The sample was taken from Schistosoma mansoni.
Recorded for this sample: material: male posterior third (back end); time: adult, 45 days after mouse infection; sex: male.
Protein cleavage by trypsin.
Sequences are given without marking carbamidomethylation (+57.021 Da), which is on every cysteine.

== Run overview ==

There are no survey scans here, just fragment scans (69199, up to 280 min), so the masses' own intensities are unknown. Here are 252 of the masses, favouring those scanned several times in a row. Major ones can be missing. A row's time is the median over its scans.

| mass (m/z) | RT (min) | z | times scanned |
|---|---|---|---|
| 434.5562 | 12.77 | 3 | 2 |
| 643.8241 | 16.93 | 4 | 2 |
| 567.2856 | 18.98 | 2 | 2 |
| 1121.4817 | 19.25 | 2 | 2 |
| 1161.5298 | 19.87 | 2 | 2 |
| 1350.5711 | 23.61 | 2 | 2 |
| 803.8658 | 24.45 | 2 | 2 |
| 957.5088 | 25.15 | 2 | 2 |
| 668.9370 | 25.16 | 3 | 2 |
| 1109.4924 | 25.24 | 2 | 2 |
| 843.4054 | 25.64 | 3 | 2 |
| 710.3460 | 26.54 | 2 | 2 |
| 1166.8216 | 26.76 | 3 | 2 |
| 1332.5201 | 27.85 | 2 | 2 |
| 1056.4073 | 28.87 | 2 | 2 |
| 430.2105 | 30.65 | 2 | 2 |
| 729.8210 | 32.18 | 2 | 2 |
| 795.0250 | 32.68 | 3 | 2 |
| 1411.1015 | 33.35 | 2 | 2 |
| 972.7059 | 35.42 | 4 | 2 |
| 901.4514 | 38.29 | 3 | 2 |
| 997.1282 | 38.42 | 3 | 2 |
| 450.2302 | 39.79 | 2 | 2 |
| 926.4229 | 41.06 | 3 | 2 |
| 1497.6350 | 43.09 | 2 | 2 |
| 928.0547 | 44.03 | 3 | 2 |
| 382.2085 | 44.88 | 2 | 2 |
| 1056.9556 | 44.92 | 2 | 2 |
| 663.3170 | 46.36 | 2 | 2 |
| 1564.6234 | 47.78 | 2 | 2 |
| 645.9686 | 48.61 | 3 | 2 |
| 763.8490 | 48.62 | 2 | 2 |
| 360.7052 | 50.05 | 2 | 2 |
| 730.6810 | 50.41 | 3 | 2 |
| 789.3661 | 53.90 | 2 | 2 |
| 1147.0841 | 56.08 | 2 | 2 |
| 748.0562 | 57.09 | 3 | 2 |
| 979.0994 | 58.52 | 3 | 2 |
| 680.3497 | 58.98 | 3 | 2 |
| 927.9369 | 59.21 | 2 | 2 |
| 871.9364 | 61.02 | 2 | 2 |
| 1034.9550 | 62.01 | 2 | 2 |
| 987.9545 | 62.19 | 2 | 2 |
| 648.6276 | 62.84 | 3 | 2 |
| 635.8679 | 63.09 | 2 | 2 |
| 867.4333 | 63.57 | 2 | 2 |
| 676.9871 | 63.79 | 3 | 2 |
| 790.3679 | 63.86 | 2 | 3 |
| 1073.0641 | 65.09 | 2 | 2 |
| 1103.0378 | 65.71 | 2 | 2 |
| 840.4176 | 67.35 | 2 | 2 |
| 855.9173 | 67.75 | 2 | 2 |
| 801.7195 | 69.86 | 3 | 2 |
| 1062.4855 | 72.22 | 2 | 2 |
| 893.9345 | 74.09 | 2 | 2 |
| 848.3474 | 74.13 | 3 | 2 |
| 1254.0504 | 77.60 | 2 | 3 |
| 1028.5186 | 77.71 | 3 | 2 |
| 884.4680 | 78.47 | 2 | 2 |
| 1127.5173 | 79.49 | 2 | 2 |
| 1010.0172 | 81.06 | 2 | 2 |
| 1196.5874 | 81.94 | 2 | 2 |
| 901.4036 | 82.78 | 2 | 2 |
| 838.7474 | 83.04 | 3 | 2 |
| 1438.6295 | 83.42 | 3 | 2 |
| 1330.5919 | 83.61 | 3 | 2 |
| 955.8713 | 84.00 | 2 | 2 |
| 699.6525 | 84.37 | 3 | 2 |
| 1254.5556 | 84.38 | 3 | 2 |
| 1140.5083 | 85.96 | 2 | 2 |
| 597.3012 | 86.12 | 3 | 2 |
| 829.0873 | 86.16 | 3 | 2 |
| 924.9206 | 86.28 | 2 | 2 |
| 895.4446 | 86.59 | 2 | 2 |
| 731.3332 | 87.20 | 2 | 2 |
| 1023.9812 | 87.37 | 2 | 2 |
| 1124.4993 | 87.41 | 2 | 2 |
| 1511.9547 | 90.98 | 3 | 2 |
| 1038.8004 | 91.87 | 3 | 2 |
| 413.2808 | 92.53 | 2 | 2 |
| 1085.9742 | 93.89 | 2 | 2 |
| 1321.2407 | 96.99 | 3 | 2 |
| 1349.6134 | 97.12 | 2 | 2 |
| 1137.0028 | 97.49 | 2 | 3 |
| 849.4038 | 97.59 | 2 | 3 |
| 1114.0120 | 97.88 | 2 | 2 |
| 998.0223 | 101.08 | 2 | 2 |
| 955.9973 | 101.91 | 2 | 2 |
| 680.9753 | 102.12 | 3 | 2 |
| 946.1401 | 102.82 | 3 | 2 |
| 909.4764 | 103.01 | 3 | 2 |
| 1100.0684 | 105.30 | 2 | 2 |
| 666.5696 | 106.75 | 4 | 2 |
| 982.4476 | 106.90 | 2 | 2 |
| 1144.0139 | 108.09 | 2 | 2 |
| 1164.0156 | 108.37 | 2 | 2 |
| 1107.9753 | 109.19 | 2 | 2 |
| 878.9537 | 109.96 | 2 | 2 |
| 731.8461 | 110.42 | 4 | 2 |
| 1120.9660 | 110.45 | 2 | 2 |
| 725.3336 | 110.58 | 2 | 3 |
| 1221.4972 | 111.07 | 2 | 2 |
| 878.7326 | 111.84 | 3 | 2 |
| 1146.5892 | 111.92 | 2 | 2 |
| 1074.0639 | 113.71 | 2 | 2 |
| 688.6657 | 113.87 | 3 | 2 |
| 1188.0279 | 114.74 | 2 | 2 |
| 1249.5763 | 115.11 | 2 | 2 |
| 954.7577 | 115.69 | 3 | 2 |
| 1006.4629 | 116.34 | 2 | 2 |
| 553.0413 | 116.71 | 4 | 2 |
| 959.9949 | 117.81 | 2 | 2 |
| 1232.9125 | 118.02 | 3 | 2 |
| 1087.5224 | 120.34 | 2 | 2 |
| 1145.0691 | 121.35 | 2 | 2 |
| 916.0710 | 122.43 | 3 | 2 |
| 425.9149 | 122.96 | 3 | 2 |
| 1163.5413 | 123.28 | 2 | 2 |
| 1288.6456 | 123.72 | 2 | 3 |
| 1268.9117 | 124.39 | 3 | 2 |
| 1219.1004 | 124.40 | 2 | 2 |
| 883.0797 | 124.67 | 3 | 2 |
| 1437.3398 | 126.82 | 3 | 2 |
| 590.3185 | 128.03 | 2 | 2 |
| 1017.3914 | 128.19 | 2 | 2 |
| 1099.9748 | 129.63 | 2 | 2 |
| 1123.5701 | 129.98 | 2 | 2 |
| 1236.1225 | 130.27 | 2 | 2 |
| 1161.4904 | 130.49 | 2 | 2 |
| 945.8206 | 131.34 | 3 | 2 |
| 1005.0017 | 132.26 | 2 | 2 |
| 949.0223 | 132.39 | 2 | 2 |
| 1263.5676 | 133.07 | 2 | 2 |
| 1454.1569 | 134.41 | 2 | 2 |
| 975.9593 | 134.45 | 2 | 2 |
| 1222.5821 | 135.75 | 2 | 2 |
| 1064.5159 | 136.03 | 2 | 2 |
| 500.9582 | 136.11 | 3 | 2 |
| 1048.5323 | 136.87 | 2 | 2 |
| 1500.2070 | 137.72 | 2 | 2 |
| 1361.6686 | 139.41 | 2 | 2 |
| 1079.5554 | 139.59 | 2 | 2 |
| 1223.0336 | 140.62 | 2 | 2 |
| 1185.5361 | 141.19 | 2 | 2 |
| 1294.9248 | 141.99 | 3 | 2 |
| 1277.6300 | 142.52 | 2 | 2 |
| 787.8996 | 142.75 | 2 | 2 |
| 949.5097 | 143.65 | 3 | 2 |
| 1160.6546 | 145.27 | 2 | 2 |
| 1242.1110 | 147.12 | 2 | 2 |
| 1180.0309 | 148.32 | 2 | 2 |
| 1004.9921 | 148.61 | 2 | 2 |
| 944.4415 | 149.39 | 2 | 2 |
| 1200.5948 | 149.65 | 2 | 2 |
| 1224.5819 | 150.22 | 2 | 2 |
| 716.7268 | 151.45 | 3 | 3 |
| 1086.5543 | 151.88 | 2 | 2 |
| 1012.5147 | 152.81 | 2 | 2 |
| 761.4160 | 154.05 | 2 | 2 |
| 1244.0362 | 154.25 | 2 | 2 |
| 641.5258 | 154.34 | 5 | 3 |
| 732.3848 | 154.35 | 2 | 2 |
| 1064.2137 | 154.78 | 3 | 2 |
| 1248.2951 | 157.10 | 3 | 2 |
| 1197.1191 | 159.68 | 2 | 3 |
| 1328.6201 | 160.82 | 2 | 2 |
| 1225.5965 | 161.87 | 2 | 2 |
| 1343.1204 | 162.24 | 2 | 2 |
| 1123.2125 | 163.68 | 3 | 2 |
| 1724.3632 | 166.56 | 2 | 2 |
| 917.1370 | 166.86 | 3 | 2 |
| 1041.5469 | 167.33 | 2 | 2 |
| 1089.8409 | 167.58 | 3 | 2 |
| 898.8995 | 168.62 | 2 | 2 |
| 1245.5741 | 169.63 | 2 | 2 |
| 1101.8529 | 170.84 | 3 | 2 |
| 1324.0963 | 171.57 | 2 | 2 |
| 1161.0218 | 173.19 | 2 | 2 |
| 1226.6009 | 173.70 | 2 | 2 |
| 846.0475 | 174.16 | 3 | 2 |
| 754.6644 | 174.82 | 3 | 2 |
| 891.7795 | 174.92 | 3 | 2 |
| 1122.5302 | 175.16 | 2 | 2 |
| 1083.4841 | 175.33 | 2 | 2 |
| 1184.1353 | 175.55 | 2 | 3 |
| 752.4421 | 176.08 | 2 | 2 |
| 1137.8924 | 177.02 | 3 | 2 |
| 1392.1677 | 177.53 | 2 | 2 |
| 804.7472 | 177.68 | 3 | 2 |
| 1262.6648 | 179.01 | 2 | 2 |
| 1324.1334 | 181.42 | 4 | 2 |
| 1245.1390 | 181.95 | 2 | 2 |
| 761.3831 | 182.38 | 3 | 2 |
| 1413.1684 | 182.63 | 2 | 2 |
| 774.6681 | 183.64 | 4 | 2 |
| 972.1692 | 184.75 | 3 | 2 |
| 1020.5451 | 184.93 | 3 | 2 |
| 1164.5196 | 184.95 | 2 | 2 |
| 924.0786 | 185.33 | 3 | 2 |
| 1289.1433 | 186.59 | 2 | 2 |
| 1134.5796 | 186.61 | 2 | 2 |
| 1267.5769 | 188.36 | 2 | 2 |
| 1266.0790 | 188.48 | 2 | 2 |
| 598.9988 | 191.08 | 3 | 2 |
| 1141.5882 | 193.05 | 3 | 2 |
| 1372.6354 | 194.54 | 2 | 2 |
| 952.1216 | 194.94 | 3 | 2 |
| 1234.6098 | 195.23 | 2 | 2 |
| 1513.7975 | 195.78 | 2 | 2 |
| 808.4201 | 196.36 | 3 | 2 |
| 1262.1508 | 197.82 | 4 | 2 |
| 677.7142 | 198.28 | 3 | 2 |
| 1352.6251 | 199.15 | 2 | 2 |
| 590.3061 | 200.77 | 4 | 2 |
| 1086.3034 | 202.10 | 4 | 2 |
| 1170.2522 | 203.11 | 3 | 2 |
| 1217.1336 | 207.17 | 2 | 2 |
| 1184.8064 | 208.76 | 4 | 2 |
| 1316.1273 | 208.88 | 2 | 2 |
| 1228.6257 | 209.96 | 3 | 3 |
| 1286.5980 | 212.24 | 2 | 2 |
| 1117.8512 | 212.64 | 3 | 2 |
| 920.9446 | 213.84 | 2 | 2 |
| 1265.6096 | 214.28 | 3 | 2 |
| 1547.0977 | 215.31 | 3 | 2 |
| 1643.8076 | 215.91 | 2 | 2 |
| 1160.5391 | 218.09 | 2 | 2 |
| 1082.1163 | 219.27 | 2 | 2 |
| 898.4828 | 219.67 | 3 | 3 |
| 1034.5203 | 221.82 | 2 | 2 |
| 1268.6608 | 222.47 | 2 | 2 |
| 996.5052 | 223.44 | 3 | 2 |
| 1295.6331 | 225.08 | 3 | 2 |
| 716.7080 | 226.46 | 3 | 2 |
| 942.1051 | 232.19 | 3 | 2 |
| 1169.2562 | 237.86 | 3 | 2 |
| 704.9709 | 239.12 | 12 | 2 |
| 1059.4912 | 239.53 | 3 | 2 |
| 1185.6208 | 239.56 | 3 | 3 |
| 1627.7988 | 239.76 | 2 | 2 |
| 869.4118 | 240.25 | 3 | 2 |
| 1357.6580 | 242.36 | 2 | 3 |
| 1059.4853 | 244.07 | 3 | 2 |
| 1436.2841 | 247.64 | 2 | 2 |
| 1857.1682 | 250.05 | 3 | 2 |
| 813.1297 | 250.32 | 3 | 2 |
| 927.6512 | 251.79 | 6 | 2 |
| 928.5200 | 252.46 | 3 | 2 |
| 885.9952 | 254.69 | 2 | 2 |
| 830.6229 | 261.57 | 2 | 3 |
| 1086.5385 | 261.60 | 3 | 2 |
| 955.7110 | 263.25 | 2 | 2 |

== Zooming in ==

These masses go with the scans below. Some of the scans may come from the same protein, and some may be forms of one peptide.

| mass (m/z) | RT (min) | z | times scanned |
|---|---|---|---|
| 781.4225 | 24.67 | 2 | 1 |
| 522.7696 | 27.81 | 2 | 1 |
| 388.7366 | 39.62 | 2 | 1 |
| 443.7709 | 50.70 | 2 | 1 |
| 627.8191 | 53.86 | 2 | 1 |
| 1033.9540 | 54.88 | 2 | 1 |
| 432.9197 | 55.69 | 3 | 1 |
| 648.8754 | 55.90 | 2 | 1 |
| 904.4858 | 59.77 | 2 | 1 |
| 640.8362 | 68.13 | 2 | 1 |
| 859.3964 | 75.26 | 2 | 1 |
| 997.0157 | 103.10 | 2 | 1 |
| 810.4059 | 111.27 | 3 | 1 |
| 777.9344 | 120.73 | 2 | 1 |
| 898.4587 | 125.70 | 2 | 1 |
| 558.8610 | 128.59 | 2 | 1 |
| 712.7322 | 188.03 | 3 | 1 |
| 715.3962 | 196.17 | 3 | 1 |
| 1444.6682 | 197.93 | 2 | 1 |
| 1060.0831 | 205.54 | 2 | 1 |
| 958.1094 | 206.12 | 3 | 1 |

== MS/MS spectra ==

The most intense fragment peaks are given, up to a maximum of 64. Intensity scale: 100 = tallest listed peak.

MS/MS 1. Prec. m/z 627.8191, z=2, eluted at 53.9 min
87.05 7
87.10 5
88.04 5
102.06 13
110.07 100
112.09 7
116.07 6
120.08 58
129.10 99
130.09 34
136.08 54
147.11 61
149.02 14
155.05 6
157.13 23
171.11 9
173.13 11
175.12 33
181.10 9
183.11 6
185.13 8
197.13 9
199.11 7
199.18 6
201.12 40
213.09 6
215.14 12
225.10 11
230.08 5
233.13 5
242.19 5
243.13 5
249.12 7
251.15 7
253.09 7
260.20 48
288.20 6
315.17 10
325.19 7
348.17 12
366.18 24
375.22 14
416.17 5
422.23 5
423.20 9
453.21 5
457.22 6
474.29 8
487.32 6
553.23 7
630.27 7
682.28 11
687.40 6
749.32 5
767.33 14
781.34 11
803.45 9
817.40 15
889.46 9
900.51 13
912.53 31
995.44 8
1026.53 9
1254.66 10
Fragment ions: no ion series assigned
Best candidate: no reliable match

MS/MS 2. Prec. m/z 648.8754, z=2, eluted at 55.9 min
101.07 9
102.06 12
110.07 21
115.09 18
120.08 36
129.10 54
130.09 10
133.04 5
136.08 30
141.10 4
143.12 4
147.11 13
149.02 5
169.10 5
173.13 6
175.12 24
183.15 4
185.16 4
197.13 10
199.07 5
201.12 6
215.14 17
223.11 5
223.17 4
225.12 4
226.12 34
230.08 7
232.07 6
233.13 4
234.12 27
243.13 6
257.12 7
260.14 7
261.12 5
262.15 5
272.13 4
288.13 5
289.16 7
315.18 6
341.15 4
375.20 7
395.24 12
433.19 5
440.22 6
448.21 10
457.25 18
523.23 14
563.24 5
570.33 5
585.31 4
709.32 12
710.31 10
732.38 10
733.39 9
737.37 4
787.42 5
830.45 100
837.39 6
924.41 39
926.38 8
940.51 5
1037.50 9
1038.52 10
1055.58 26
Fragment ions: y1 +R (175.12), y2 +N (289.16), y4 +PA (457.25), y5 +L (570.33), y6 +Y (733.39), y7 +P (830.45), y2-NH3 (272.13), y4-NH3 (440.22), immonium Q (101.07), immonium Y (136.08)
Best candidate: KLPQPYLPANR
Certainty: 99%
From: Putative syntaxin binding protein-1,2,3 (A0A3Q0KLU6)
Likely interfering peptide: NFISQGAYENR [z=2] - b3 (375.20), y6 (709.32), y7 (837.39), y8 (924.41), y9 (1037.50)

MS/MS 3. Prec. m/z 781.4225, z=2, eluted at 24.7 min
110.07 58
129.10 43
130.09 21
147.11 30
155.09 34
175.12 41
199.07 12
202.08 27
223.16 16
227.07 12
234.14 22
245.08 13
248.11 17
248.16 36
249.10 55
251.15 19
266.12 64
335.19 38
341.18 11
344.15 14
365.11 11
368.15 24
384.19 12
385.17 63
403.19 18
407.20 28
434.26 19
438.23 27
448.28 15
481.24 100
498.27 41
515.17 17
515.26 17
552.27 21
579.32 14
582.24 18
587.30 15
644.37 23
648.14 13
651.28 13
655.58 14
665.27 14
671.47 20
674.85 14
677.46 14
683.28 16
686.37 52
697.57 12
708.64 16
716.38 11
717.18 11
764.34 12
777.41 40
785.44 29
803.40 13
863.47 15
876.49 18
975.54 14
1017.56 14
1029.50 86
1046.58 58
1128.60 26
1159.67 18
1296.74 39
Fragment ions: y1 +K (147.11), y2 +S (234.14), y3 +T (335.19), y4 +V (434.26), y7 +SQQ (777.41), y8 +V (876.49), y9 +V (975.54), y10 +A (1046.58), y11 +I (1159.67), y12 +H (1296.74), b2 +HQ (266.12), b3 +H (403.19), b5 +IA (587.30), b6 +V (686.37), b7 +V (785.44), b10 +SQQ (1128.60), y1-H2O (129.10), y1-NH3 (130.09), b2-H2O (248.11), b2-NH3 (249.10), b3-H2O (385.17), b4-H2O (498.27), int. HI-CO (223.16), int. HI (251.15), int. SQQ (344.15), immonium H (110.07)
Best candidate: HQHIAVVSQQVTSK
Certainty: 99%
From: Putative syntaxin binding protein-1,2,3 (A0A3Q0KLU6)

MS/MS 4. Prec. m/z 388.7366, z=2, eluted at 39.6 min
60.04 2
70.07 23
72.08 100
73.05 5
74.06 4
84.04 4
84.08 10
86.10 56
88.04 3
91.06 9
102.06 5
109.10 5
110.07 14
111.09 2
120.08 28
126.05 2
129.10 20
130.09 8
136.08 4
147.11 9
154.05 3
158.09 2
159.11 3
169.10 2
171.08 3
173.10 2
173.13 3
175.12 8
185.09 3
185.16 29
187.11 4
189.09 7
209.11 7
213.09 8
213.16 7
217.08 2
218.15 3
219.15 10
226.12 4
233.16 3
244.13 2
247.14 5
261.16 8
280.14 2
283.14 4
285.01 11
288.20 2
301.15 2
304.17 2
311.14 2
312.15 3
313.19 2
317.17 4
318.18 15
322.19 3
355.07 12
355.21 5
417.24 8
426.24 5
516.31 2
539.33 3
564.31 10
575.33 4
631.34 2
Fragment ions: y1 +K (147.11), y2 +N (261.16), y3 +G (318.18), y4 +V (417.24), y5 +F (564.31), b2 +VL (213.16), b5 +FVG (516.31), y1-H2O (129.10), y1-NH3 (130.09), y2-NH3 (244.13), y3-NH3 (301.15), a2 (185.16), int. FV-CO (219.15), int. FV (247.14), int. FVG (304.17), immonium V (72.08), immonium K-NH3 (84.08), immonium L/I (86.10), immonium F (120.08)
Best candidate: VLFVGNK
Certainty: 99%
From: PUR-alpha-like protein (PUR-alpha, Q9NGC4)

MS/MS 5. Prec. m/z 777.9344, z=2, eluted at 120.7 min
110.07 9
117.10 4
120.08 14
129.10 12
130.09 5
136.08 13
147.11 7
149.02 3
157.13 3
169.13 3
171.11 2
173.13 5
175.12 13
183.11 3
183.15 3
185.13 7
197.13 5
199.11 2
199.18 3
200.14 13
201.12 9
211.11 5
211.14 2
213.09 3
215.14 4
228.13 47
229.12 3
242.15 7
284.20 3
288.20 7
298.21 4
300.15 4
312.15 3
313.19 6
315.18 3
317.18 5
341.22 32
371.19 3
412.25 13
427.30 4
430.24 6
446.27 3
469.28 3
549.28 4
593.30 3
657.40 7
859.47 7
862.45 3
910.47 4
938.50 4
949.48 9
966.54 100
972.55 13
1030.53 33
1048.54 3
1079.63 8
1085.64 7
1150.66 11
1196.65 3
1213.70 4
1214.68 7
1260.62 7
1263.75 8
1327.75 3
Fragment ions: y1 +R (175.12), y2 +L (288.20), y7 (862.45), y9 +PA (1030.53), y12 +IAI (1327.75), b2 +VQ (228.13), b3 +I (341.22), b4 +A (412.25), y9-CH4SO (966.54), y11-CH4SO (1150.66), y11-H2O (1196.65), y12-CH4SO (1263.75), b2-NH3 (211.11), a2 (200.14), int. IAI (298.21), int. QIA (313.19)
Best candidate: VQIAIPAQGM(+15.99)IELR
Certainty: 99%
From: PUR-alpha-like protein (PUR-alpha, Q9NGC4)

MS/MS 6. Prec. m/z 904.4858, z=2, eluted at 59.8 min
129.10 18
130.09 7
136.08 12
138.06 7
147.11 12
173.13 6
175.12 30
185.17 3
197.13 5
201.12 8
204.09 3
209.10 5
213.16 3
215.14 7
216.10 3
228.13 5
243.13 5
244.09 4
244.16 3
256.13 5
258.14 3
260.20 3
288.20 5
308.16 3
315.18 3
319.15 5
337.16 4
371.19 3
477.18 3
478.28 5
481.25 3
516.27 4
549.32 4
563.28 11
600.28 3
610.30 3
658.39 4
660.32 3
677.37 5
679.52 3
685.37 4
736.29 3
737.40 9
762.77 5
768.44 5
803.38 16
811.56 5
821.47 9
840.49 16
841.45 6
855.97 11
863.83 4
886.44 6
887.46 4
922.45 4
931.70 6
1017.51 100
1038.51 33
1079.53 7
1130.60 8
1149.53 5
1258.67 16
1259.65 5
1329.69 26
Fragment ions: y1 +R (175.12), y9 (1017.51), y10 +I (1130.60), y11 +Q (1258.67), y12 +A (1329.69), b2 +LV (213.16), b4 +QH (478.28), b5 +A (549.32), b6 +Q (677.37), a2 (185.17), int. QHA (337.16)
Best candidate: LVQHAQIPSSQACIVR at M+1
Certainty: 90%
From: Putative syntaxin binding protein-1,2,3 (A0A3Q0KLU6)

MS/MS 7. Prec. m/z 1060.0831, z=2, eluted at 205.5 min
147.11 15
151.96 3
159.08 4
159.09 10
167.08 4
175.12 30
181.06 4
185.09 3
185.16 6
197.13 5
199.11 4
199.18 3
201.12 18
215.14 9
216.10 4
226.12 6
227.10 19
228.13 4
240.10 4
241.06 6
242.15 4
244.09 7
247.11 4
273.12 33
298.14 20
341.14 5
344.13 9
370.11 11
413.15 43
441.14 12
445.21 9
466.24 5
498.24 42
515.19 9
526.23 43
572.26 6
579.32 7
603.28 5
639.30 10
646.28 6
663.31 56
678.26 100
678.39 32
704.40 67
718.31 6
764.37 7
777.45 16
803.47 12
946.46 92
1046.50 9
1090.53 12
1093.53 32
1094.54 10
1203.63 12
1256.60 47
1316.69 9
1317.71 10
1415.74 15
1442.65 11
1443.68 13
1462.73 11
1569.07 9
Fragment ions: y6 (704.40), y7 +V (803.47), b3 +(-17.03)-QWD (413.15), b4 +I (526.23), b5 +I (639.30), b10 (1090.53), b11 +I (1203.63), b12 +L (1316.69), b13 +V (1415.74), a4 (498.24), int. GGT (216.10), int. PEA (298.14), int. PEAF (445.21), immonium W (159.09), b12 13C (1317.71)
Best candidate: (-17.03)-QWDIIVGGTHILVPEAFLK
Certainty: 90%
From: Putative syntaxin binding protein-1,2,3 (A0A3Q0KLU6)

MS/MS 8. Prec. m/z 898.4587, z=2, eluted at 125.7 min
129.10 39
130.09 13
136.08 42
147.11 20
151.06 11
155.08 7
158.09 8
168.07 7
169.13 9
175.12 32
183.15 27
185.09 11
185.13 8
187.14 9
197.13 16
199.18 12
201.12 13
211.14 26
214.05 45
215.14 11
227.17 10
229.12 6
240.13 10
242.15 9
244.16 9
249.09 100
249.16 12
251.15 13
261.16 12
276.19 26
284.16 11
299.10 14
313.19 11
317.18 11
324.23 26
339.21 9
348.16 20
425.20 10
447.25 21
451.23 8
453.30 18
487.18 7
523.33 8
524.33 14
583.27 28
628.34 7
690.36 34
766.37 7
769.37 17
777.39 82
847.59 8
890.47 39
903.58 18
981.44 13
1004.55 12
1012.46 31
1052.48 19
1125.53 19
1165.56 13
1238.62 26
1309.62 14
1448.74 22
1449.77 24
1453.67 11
Fragment ions: y1 +K (147.11), y3 +YD (425.20), y5 +SA (583.27), y7 +SV (769.37), y9 +DQ (1012.46), y10 +I (1125.53), y11 +L (1238.62), b2 +TM(+15.99) (249.09), b3 +V (348.16), y1-H2O (129.10), y1-NH3 (130.09), b2-CH4SO (185.09), b3-CH4SO (284.16), int. PIL (324.23), immonium Y (136.08)
Best candidate: TM(+15.99)VPILIDQSVSAYDK
Certainty: 99%
From: Putative syntaxin binding protein-1,2,3 (A0A3Q0KLU6)

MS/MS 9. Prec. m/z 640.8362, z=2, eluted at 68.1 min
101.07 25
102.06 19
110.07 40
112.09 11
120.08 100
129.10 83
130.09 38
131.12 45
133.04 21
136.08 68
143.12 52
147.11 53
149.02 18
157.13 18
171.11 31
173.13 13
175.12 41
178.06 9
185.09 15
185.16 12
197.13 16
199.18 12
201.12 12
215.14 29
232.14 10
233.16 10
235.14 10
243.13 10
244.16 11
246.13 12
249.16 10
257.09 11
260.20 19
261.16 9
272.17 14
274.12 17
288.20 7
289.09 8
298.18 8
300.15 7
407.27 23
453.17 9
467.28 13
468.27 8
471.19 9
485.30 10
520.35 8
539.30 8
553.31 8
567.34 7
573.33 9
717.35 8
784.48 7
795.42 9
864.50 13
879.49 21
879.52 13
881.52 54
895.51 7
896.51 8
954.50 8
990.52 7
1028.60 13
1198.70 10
Fragment ions: y1 +K (147.11), y2 +L (260.20), y3 +F (407.27), y4 +I (520.35), y8 (879.49), b2 +LC (274.12), y1-H2O (129.10), y1-NH3 (130.09), y9-NH3 (990.52), a2 (246.13), immonium Q (101.07), immonium F (120.08), immonium C(cam) (133.04)
Best candidate: LCQSNSAIFLK
Certainty: 99%
From: Putative syntaxin binding protein-1,2,3 (A0A3Q0KLU6)

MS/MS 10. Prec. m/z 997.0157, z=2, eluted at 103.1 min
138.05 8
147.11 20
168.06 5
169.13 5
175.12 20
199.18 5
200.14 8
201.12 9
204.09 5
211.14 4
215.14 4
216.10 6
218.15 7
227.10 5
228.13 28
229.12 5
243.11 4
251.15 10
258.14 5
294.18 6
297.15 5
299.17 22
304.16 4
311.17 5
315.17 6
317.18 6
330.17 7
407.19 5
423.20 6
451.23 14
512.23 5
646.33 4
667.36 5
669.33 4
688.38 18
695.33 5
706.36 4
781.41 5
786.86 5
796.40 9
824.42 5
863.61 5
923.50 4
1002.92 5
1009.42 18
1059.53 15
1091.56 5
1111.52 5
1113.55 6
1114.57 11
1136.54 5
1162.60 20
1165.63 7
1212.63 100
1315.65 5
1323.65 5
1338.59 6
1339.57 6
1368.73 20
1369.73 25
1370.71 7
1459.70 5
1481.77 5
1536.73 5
Fragment ions: y1 +R (175.12), y8 (688.38), y13 (1212.63), y15 +GV (1368.73), b2 +NL (228.13), b4 +M(+15.99)H (512.23), b7 +LGV (781.41), b16 2+ (796.40), b3-CH4SO (311.17), a2 (200.14), int. ASG (216.10), int. GAGI (299.17), y15 13C (1369.73)
Best candidate: NLM(+15.99)HLGVPAIQDASGAGIGR
Certainty: 90%
From: Putative syntaxin binding protein-1,2,3 (A0A3Q0KLU6)

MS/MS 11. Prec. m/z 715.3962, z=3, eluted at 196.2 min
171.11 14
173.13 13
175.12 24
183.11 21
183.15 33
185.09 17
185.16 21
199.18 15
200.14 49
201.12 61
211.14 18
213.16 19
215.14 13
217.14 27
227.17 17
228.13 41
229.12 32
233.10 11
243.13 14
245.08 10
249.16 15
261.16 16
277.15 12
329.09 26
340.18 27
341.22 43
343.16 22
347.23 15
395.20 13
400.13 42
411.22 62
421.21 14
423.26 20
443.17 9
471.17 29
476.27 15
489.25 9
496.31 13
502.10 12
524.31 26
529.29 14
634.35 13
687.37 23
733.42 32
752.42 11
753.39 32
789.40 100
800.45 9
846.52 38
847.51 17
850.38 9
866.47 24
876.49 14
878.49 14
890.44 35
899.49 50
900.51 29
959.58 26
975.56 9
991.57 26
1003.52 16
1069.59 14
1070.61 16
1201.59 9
Fragment ions: y3 +SLK (347.23), y4 +E (476.27), y7 +PTD (789.40), y7 2+ (395.20), y8 +T (890.44), y9 +I (1003.52), b2 +EV (229.12), b7 (752.42), b8-H2O (847.51), a2 (201.12), int. PIE (340.18), int. PIEA (411.22), int. PTDE (443.17), int. PIEAI (524.31), int. PIEAIY (687.37)
Best candidate: EVLPIEAIYLITPTDESLK
Certainty: 90%
From: Putative syntaxin binding protein-1,2,3 (A0A3Q0KLU6)

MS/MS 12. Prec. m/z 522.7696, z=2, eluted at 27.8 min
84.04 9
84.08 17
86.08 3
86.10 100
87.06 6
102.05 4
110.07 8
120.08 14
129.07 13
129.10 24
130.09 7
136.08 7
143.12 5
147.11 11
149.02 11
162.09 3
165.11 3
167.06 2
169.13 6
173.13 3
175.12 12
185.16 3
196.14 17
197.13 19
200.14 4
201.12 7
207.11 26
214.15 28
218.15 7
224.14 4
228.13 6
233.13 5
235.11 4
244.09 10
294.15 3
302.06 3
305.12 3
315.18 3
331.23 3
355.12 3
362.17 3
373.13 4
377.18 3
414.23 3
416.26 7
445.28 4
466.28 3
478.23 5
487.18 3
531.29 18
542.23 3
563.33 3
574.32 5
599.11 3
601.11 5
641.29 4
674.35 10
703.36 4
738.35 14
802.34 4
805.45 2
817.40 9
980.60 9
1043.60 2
Fragment ions: y1 +K (147.11), y2 +A (218.15), y3 +L (331.23), y4 +N (445.28), y5 +E (574.32), y6 +E (703.36), y7 +N (817.40), b3 +GGI (228.13), y1-H2O (129.10), y1-NH3 (130.09), y2-NH3 (201.12), a2 (87.06), a3 (200.14), int. NEE-H2O (355.12), int. NEE (373.13), int. NEEN (487.18), immonium E-H2O (84.04), immonium K-NH3 (84.08), immonium L/I (86.10), immonium E (102.05)
Best candidate: GGINEENLAK
Certainty: 99%
From: Putative syntaxin binding protein-1,2,3 (A0A3Q0KLU6)

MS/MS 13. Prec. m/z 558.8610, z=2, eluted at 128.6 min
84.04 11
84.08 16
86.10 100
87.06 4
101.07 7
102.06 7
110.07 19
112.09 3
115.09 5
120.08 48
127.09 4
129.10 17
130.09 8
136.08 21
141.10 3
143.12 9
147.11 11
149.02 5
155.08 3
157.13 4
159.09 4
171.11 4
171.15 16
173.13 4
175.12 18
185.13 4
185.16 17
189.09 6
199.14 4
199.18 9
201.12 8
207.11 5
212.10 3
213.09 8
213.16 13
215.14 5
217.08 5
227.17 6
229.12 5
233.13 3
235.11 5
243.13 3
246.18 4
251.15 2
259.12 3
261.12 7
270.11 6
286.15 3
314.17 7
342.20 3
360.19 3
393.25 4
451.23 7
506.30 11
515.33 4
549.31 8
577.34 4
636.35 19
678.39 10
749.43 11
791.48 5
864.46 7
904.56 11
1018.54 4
Fragment ions: y1 +R (175.12), y4 +VIQ (515.33), y5 +Y (678.39), y6 +L (791.48), y7 +L (904.56), b2 +VI (213.16), y2-NH3 (286.15), a2 (185.16), immonium Q-NH3 (84.04), immonium L/I (86.10), immonium Q (101.07), immonium R-NH3 (112.09), immonium Y (136.08)
Best candidate: VILLYVIQR
Certainty: 99%
From: Putative syntaxin binding protein-1,2,3 (A0A3Q0KLU6)

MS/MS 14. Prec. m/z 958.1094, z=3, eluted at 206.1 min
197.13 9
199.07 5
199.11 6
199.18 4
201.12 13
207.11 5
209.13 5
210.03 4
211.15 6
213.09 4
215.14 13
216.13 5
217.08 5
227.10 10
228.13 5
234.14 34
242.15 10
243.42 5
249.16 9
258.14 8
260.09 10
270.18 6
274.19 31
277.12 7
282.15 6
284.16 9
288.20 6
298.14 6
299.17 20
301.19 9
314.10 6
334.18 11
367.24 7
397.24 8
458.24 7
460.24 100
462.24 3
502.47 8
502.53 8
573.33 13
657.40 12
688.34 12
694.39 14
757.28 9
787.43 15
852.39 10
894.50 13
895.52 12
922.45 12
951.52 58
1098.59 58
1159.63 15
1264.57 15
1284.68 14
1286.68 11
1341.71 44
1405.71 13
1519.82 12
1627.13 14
Fragment ions: y2 +SK (234.14), y4 +PE (460.24), y5 +L (573.33), y8 +FSD (922.45), b3 +NAL (299.17), y2-H2O (216.13), b3-NH3 (282.15), int. SGD (260.09), int. IQGY (462.24)
Best candidate: NALTDLIQGYSGDMENDIFSDLPESK
Certainty: 60%
From: PUR-alpha-like protein (PUR-alpha, Q9NGC4), if the peptide is right

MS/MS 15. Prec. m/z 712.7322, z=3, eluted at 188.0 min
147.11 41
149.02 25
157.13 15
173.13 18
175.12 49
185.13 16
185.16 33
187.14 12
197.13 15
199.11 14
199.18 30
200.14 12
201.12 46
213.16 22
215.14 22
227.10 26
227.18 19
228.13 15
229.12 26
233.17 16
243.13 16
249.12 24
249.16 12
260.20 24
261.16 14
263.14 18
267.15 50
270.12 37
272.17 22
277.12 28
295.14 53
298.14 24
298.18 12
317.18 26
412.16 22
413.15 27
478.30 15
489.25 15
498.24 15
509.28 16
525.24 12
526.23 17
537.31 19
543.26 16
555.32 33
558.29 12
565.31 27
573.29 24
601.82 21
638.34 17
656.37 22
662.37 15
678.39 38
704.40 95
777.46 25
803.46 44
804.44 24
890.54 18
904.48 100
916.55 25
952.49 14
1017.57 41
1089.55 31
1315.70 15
Against scan 7, this peptide measures about 17.02 Da heavier. Recurring here: scan 7's y6 and y7. Shifted by that mass: scan 7's b4 to 543.26.
Fragment ions: y1 +K (147.11), y2 +L (260.20), y4 +AF (478.30), y6 +PE (704.40), y7 +V (803.46), y8 +L (916.55), b4 (543.26), b3-H2O (412.16), b3-NH3 (413.15), b4-H2O (525.24), b4-NH3 (526.23), b5-H2O (638.34), b9-H2O (952.49), b10-H2O (1089.55), b11-H2O 2+ (601.82), b12-H2O (1315.70), int. PEA (298.14), int. PEAFL (558.29)
Best candidate: QWDIIVGGTHILVPEAFLK
Certainty: 90%
From: Putative syntaxin binding protein-1,2,3 (A0A3Q0KLU6)

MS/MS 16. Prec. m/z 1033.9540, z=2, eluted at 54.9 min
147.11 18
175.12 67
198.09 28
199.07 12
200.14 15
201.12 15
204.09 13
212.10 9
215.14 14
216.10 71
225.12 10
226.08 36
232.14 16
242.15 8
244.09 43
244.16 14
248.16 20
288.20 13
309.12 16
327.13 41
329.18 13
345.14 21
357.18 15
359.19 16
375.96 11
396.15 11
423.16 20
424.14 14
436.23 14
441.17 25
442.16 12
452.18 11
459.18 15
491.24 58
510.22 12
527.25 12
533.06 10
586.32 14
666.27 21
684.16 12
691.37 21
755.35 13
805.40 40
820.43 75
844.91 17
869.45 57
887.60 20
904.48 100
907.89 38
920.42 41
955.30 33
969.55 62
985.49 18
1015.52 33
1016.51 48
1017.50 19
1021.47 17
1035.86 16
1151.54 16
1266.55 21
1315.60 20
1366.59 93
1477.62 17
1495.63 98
Fragment ions: y1 +K (147.11), y2 +T (248.16), y4 +NE (491.24), y6 +SL (691.37), y7 +N (805.40), y8 +D (920.42), y9 +T (1021.47), y12 +TDE (1366.59), y13 +E (1495.63), b2 +EN (244.09), b3 +T (345.14), b4 +N (459.18), y3-H2O (359.19), y5-H2O (586.32), y13-H2O (1477.62), b2-H2O (226.08), b3-H2O (327.13), b4-H2O (441.17), b4-NH3 (442.16), a2 (216.10), int. SL (201.12), int. TNI (329.18), int. NIE (357.18)
Best candidate: ENTNIETDETDNSLNETK
Certainty: 99%
From: UPF0183 protein C16orf70 homolog (A0A5K4FC62)

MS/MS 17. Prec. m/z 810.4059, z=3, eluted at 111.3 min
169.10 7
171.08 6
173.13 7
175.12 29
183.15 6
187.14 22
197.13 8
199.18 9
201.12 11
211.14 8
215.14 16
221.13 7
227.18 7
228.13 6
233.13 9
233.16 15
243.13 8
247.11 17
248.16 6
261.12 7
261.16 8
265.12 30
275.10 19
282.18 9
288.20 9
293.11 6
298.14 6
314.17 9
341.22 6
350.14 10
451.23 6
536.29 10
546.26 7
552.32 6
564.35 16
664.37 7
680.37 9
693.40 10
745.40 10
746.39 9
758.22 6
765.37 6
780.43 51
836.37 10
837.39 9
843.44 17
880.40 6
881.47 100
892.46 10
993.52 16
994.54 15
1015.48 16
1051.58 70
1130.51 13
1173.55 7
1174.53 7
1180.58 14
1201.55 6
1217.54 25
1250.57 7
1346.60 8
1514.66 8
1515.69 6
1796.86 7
Fragment ions: y1 +R (175.12), y4 +LTY (552.32), y5 +Q (680.37), y6 +Y (843.44), y8 +GD (1015.48), y9 +D (1130.51), y10 +S (1217.54), y11 +E (1346.60), y13 +PA (1514.66), b2 +IF (261.16), a2 (233.16)
Best candidate: IFGSTKPLAPAESDGDYQLTYR
Certainty: 90%
From: UPF0183 protein C16orf70 homolog (A0A5K4FC62)

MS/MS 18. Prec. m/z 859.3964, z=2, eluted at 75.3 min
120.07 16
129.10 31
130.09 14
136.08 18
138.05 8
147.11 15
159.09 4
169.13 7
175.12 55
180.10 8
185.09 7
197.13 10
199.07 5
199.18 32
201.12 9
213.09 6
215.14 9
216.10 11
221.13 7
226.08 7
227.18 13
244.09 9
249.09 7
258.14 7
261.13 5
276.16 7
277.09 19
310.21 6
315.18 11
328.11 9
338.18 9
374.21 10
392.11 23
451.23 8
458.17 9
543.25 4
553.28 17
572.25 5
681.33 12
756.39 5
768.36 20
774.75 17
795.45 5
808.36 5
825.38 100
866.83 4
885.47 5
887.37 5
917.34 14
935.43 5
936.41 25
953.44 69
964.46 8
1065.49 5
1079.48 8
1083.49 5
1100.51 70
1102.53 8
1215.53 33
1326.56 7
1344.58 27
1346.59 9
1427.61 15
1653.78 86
Fragment ions: y1 +R (175.12), y2 +Y (338.18), y4 +SQ (553.28), y5 +Q (681.33), y6 +S (768.36), y7 +G (825.38), y8 +Q (953.44), y9 +F (1100.51), y10 +D (1215.53), y11 +E (1344.58), b2 +LL (227.18), b3 +M(+15.99) (374.21), y7-NH3 (808.36), y8-H2O (935.43), y8-NH3 (936.41), y9-NH3 (1083.49), y11-H2O (1326.56), y12-CH4SO (1427.61), b3-CH4SO (310.21), a2 (199.18), int. SQ (216.10), int. M(+15.99)E-CO (249.09), int. LM(+15.99) (261.13), int. M(+15.99)E (277.09), int. M(+15.99)ED (392.11), immonium Y (136.08)
Best candidate: LLM(+15.99)EDFQGSQSQYR
Certainty: 99%
From: Putative syntaxin binding protein-1,2,3 (A0A3Q0KLU6)

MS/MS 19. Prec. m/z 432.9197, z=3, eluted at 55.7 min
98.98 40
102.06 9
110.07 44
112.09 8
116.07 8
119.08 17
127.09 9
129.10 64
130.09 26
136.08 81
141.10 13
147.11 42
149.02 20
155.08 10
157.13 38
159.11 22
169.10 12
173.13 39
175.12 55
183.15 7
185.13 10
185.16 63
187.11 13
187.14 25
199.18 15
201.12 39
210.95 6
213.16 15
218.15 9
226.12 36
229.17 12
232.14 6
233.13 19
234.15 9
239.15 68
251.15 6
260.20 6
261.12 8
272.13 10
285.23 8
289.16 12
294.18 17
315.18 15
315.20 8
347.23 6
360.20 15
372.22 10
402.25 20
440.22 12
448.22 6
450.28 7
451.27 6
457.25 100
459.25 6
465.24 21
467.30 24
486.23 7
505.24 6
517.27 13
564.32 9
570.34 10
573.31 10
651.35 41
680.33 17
The same neutral mass as scan 2, at another charge and at about the same time. Shared peaks include scan 2's y1, y2, y4 and y5.
Fragment ions: y1 +R (175.12), y2 +N (289.16), y3 +A (360.20), y4 +P (457.25), y5 +L (570.34), b4 (467.30), y2-NH3 (272.13), y4-NH3 (440.22), int. PQPY (486.23), immonium R-NH3 (112.09), immonium Y (136.08)
Best candidate: KLPQPYLPANR
Certainty: 99%
From: Putative syntaxin binding protein-1,2,3 (A0A3Q0KLU6)

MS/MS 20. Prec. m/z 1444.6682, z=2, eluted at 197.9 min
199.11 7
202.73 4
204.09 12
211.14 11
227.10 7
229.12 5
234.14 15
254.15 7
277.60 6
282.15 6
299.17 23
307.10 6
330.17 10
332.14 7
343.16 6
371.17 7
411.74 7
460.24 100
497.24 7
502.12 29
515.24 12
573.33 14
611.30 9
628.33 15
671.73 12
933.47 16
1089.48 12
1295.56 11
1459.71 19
Fragment ions: y2 +SK (234.14), y4 +PE (460.24), y5 +L (573.33), y23 2+ (1295.56), b3 +NAL (299.17), b5 +TD (515.24), b6 +L (628.33), b3-NH3 (282.15), b5-H2O (497.24), b6-NH3 (611.30), int. PE-CO (199.11), int. LP (211.14), int. PE (227.10), int. DL (229.12), int. LTD (330.17), int. NDI (343.16)
Best candidate: NALTDLIQGYSGDM(+15.99)ENDIFSDLPESK
Certainty: 60%
From: PUR-alpha-like protein (PUR-alpha, Q9NGC4), if the peptide is right

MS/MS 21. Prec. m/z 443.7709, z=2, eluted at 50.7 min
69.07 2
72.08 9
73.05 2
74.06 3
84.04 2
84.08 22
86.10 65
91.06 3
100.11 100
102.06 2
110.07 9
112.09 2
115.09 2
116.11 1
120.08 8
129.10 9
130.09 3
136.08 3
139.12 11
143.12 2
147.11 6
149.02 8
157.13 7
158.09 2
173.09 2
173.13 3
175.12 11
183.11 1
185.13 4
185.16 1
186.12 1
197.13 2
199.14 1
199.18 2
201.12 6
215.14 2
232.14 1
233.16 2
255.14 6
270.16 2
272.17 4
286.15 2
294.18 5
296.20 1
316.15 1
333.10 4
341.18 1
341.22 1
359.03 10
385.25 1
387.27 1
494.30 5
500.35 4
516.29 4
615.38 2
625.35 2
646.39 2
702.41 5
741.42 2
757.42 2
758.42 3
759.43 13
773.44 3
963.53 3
Fragment ions: y1 +R (175.12), y3 +IV (387.27), y4 +I (500.35), y5 +D (615.38), y6 +S (702.41), y7 +A (773.44), b2 +IA (185.13), y1-NH3 (158.09), a2 (157.13), int. SDI (316.15), immonium V (72.08), immonium L/I (86.10), immonium R-NH3 (112.09)
Best candidate: IASDIIVR
Certainty: 99%
From: PUR-alpha-like protein (PUR-alpha, Q9NGC4)

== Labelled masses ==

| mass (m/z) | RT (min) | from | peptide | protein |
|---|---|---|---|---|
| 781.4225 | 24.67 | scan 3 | HQHIAVVSQQVTSK | Putative syntaxin binding protein-1,2,3 (A0A3Q0KLU6) |
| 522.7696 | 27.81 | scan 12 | GGINEENLAK | Putative syntaxin binding protein-1,2,3 (A0A3Q0KLU6) |
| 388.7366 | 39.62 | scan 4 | VLFVGNK | PUR-alpha |
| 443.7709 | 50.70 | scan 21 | IASDIIVR | PUR-alpha |
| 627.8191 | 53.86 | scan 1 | no label | - |
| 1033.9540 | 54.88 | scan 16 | ENTNIETDETDNSLNETK | UPF0183 protein C16orf70 homolog (A0A5K4FC62) |
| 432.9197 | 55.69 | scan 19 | KLPQPYLPANR | Putative syntaxin binding protein-1,2,3 (A0A3Q0KLU6) |
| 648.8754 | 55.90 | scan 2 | KLPQPYLPANR | Putative syntaxin binding protein-1,2,3 (A0A3Q0KLU6) |
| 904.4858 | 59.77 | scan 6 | LVQHAQIPSSQACIVR at M+1 | Putative syntaxin binding protein-1,2,3 (A0A3Q0KLU6) |
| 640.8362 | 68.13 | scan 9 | LCQSNSAIFLK | Putative syntaxin binding protein-1,2,3 (A0A3Q0KLU6) |
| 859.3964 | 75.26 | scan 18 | LLM(+15.99)EDFQGSQSQYR | Putative syntaxin binding protein-1,2,3 (A0A3Q0KLU6) |
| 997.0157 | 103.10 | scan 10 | NLM(+15.99)HLGVPAIQDASGAGIGR | Putative syntaxin binding protein-1,2,3 (A0A3Q0KLU6) |
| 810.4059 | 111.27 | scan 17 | IFGSTKPLAPAESDGDYQLTYR | UPF0183 protein C16orf70 homolog (A0A5K4FC62) |
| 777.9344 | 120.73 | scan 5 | VQIAIPAQGM(+15.99)IELR | PUR-alpha |
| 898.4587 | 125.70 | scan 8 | TM(+15.99)VPILIDQSVSAYDK | Putative syntaxin binding protein-1,2,3 (A0A3Q0KLU6) |
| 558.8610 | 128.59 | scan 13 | VILLYVIQR | Putative syntaxin binding protein-1,2,3 (A0A3Q0KLU6) |
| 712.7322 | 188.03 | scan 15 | QWDIIVGGTHILVPEAFLK | Putative syntaxin binding protein-1,2,3 (A0A3Q0KLU6) |
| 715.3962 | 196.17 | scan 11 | EVLPIEAIYLITPTDESLK | Putative syntaxin binding protein-1,2,3 (A0A3Q0KLU6) |
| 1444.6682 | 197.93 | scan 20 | NALTDLIQGYSGDM(+15.99)ENDIFSDLPESK (uncertain) | PUR-alpha, if the peptide is right |
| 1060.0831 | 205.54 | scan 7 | (-17.03)-QWDIIVGGTHILVPEAFLK | Putative syntaxin binding protein-1,2,3 (A0A3Q0KLU6) |
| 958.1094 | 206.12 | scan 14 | NALTDLIQGYSGDMENDIFSDLPESK (uncertain) | PUR-alpha, if the peptide is right |

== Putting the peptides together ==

- Scans 2, 3, 6, 7, 8, 9, 10, 11, 12, 13, 15, 18 and 19: 11 peptides of Putative syntaxin binding protein-1,2,3 (A0A3Q0KLU6). These scans cover residues 63-95, 113-123, 289-302, 386-401, 404-458, 460-470 and 573-591 of its 622 residues.
- Scans 4, 5 and 21: 3 peptides of PUR-alpha-like protein (PUR-alpha, Q9NGC4). These scans cover residues 97-104, 133-146 and 173-179 of its 267 residues. Scans 14 and 20 may belong here too.
- Scans 16 and 17: 2 peptides of UPF0183 protein C16orf70 homolog (A0A5K4FC62). These scans cover residues 7-28 and 225-242 of its 316 residues.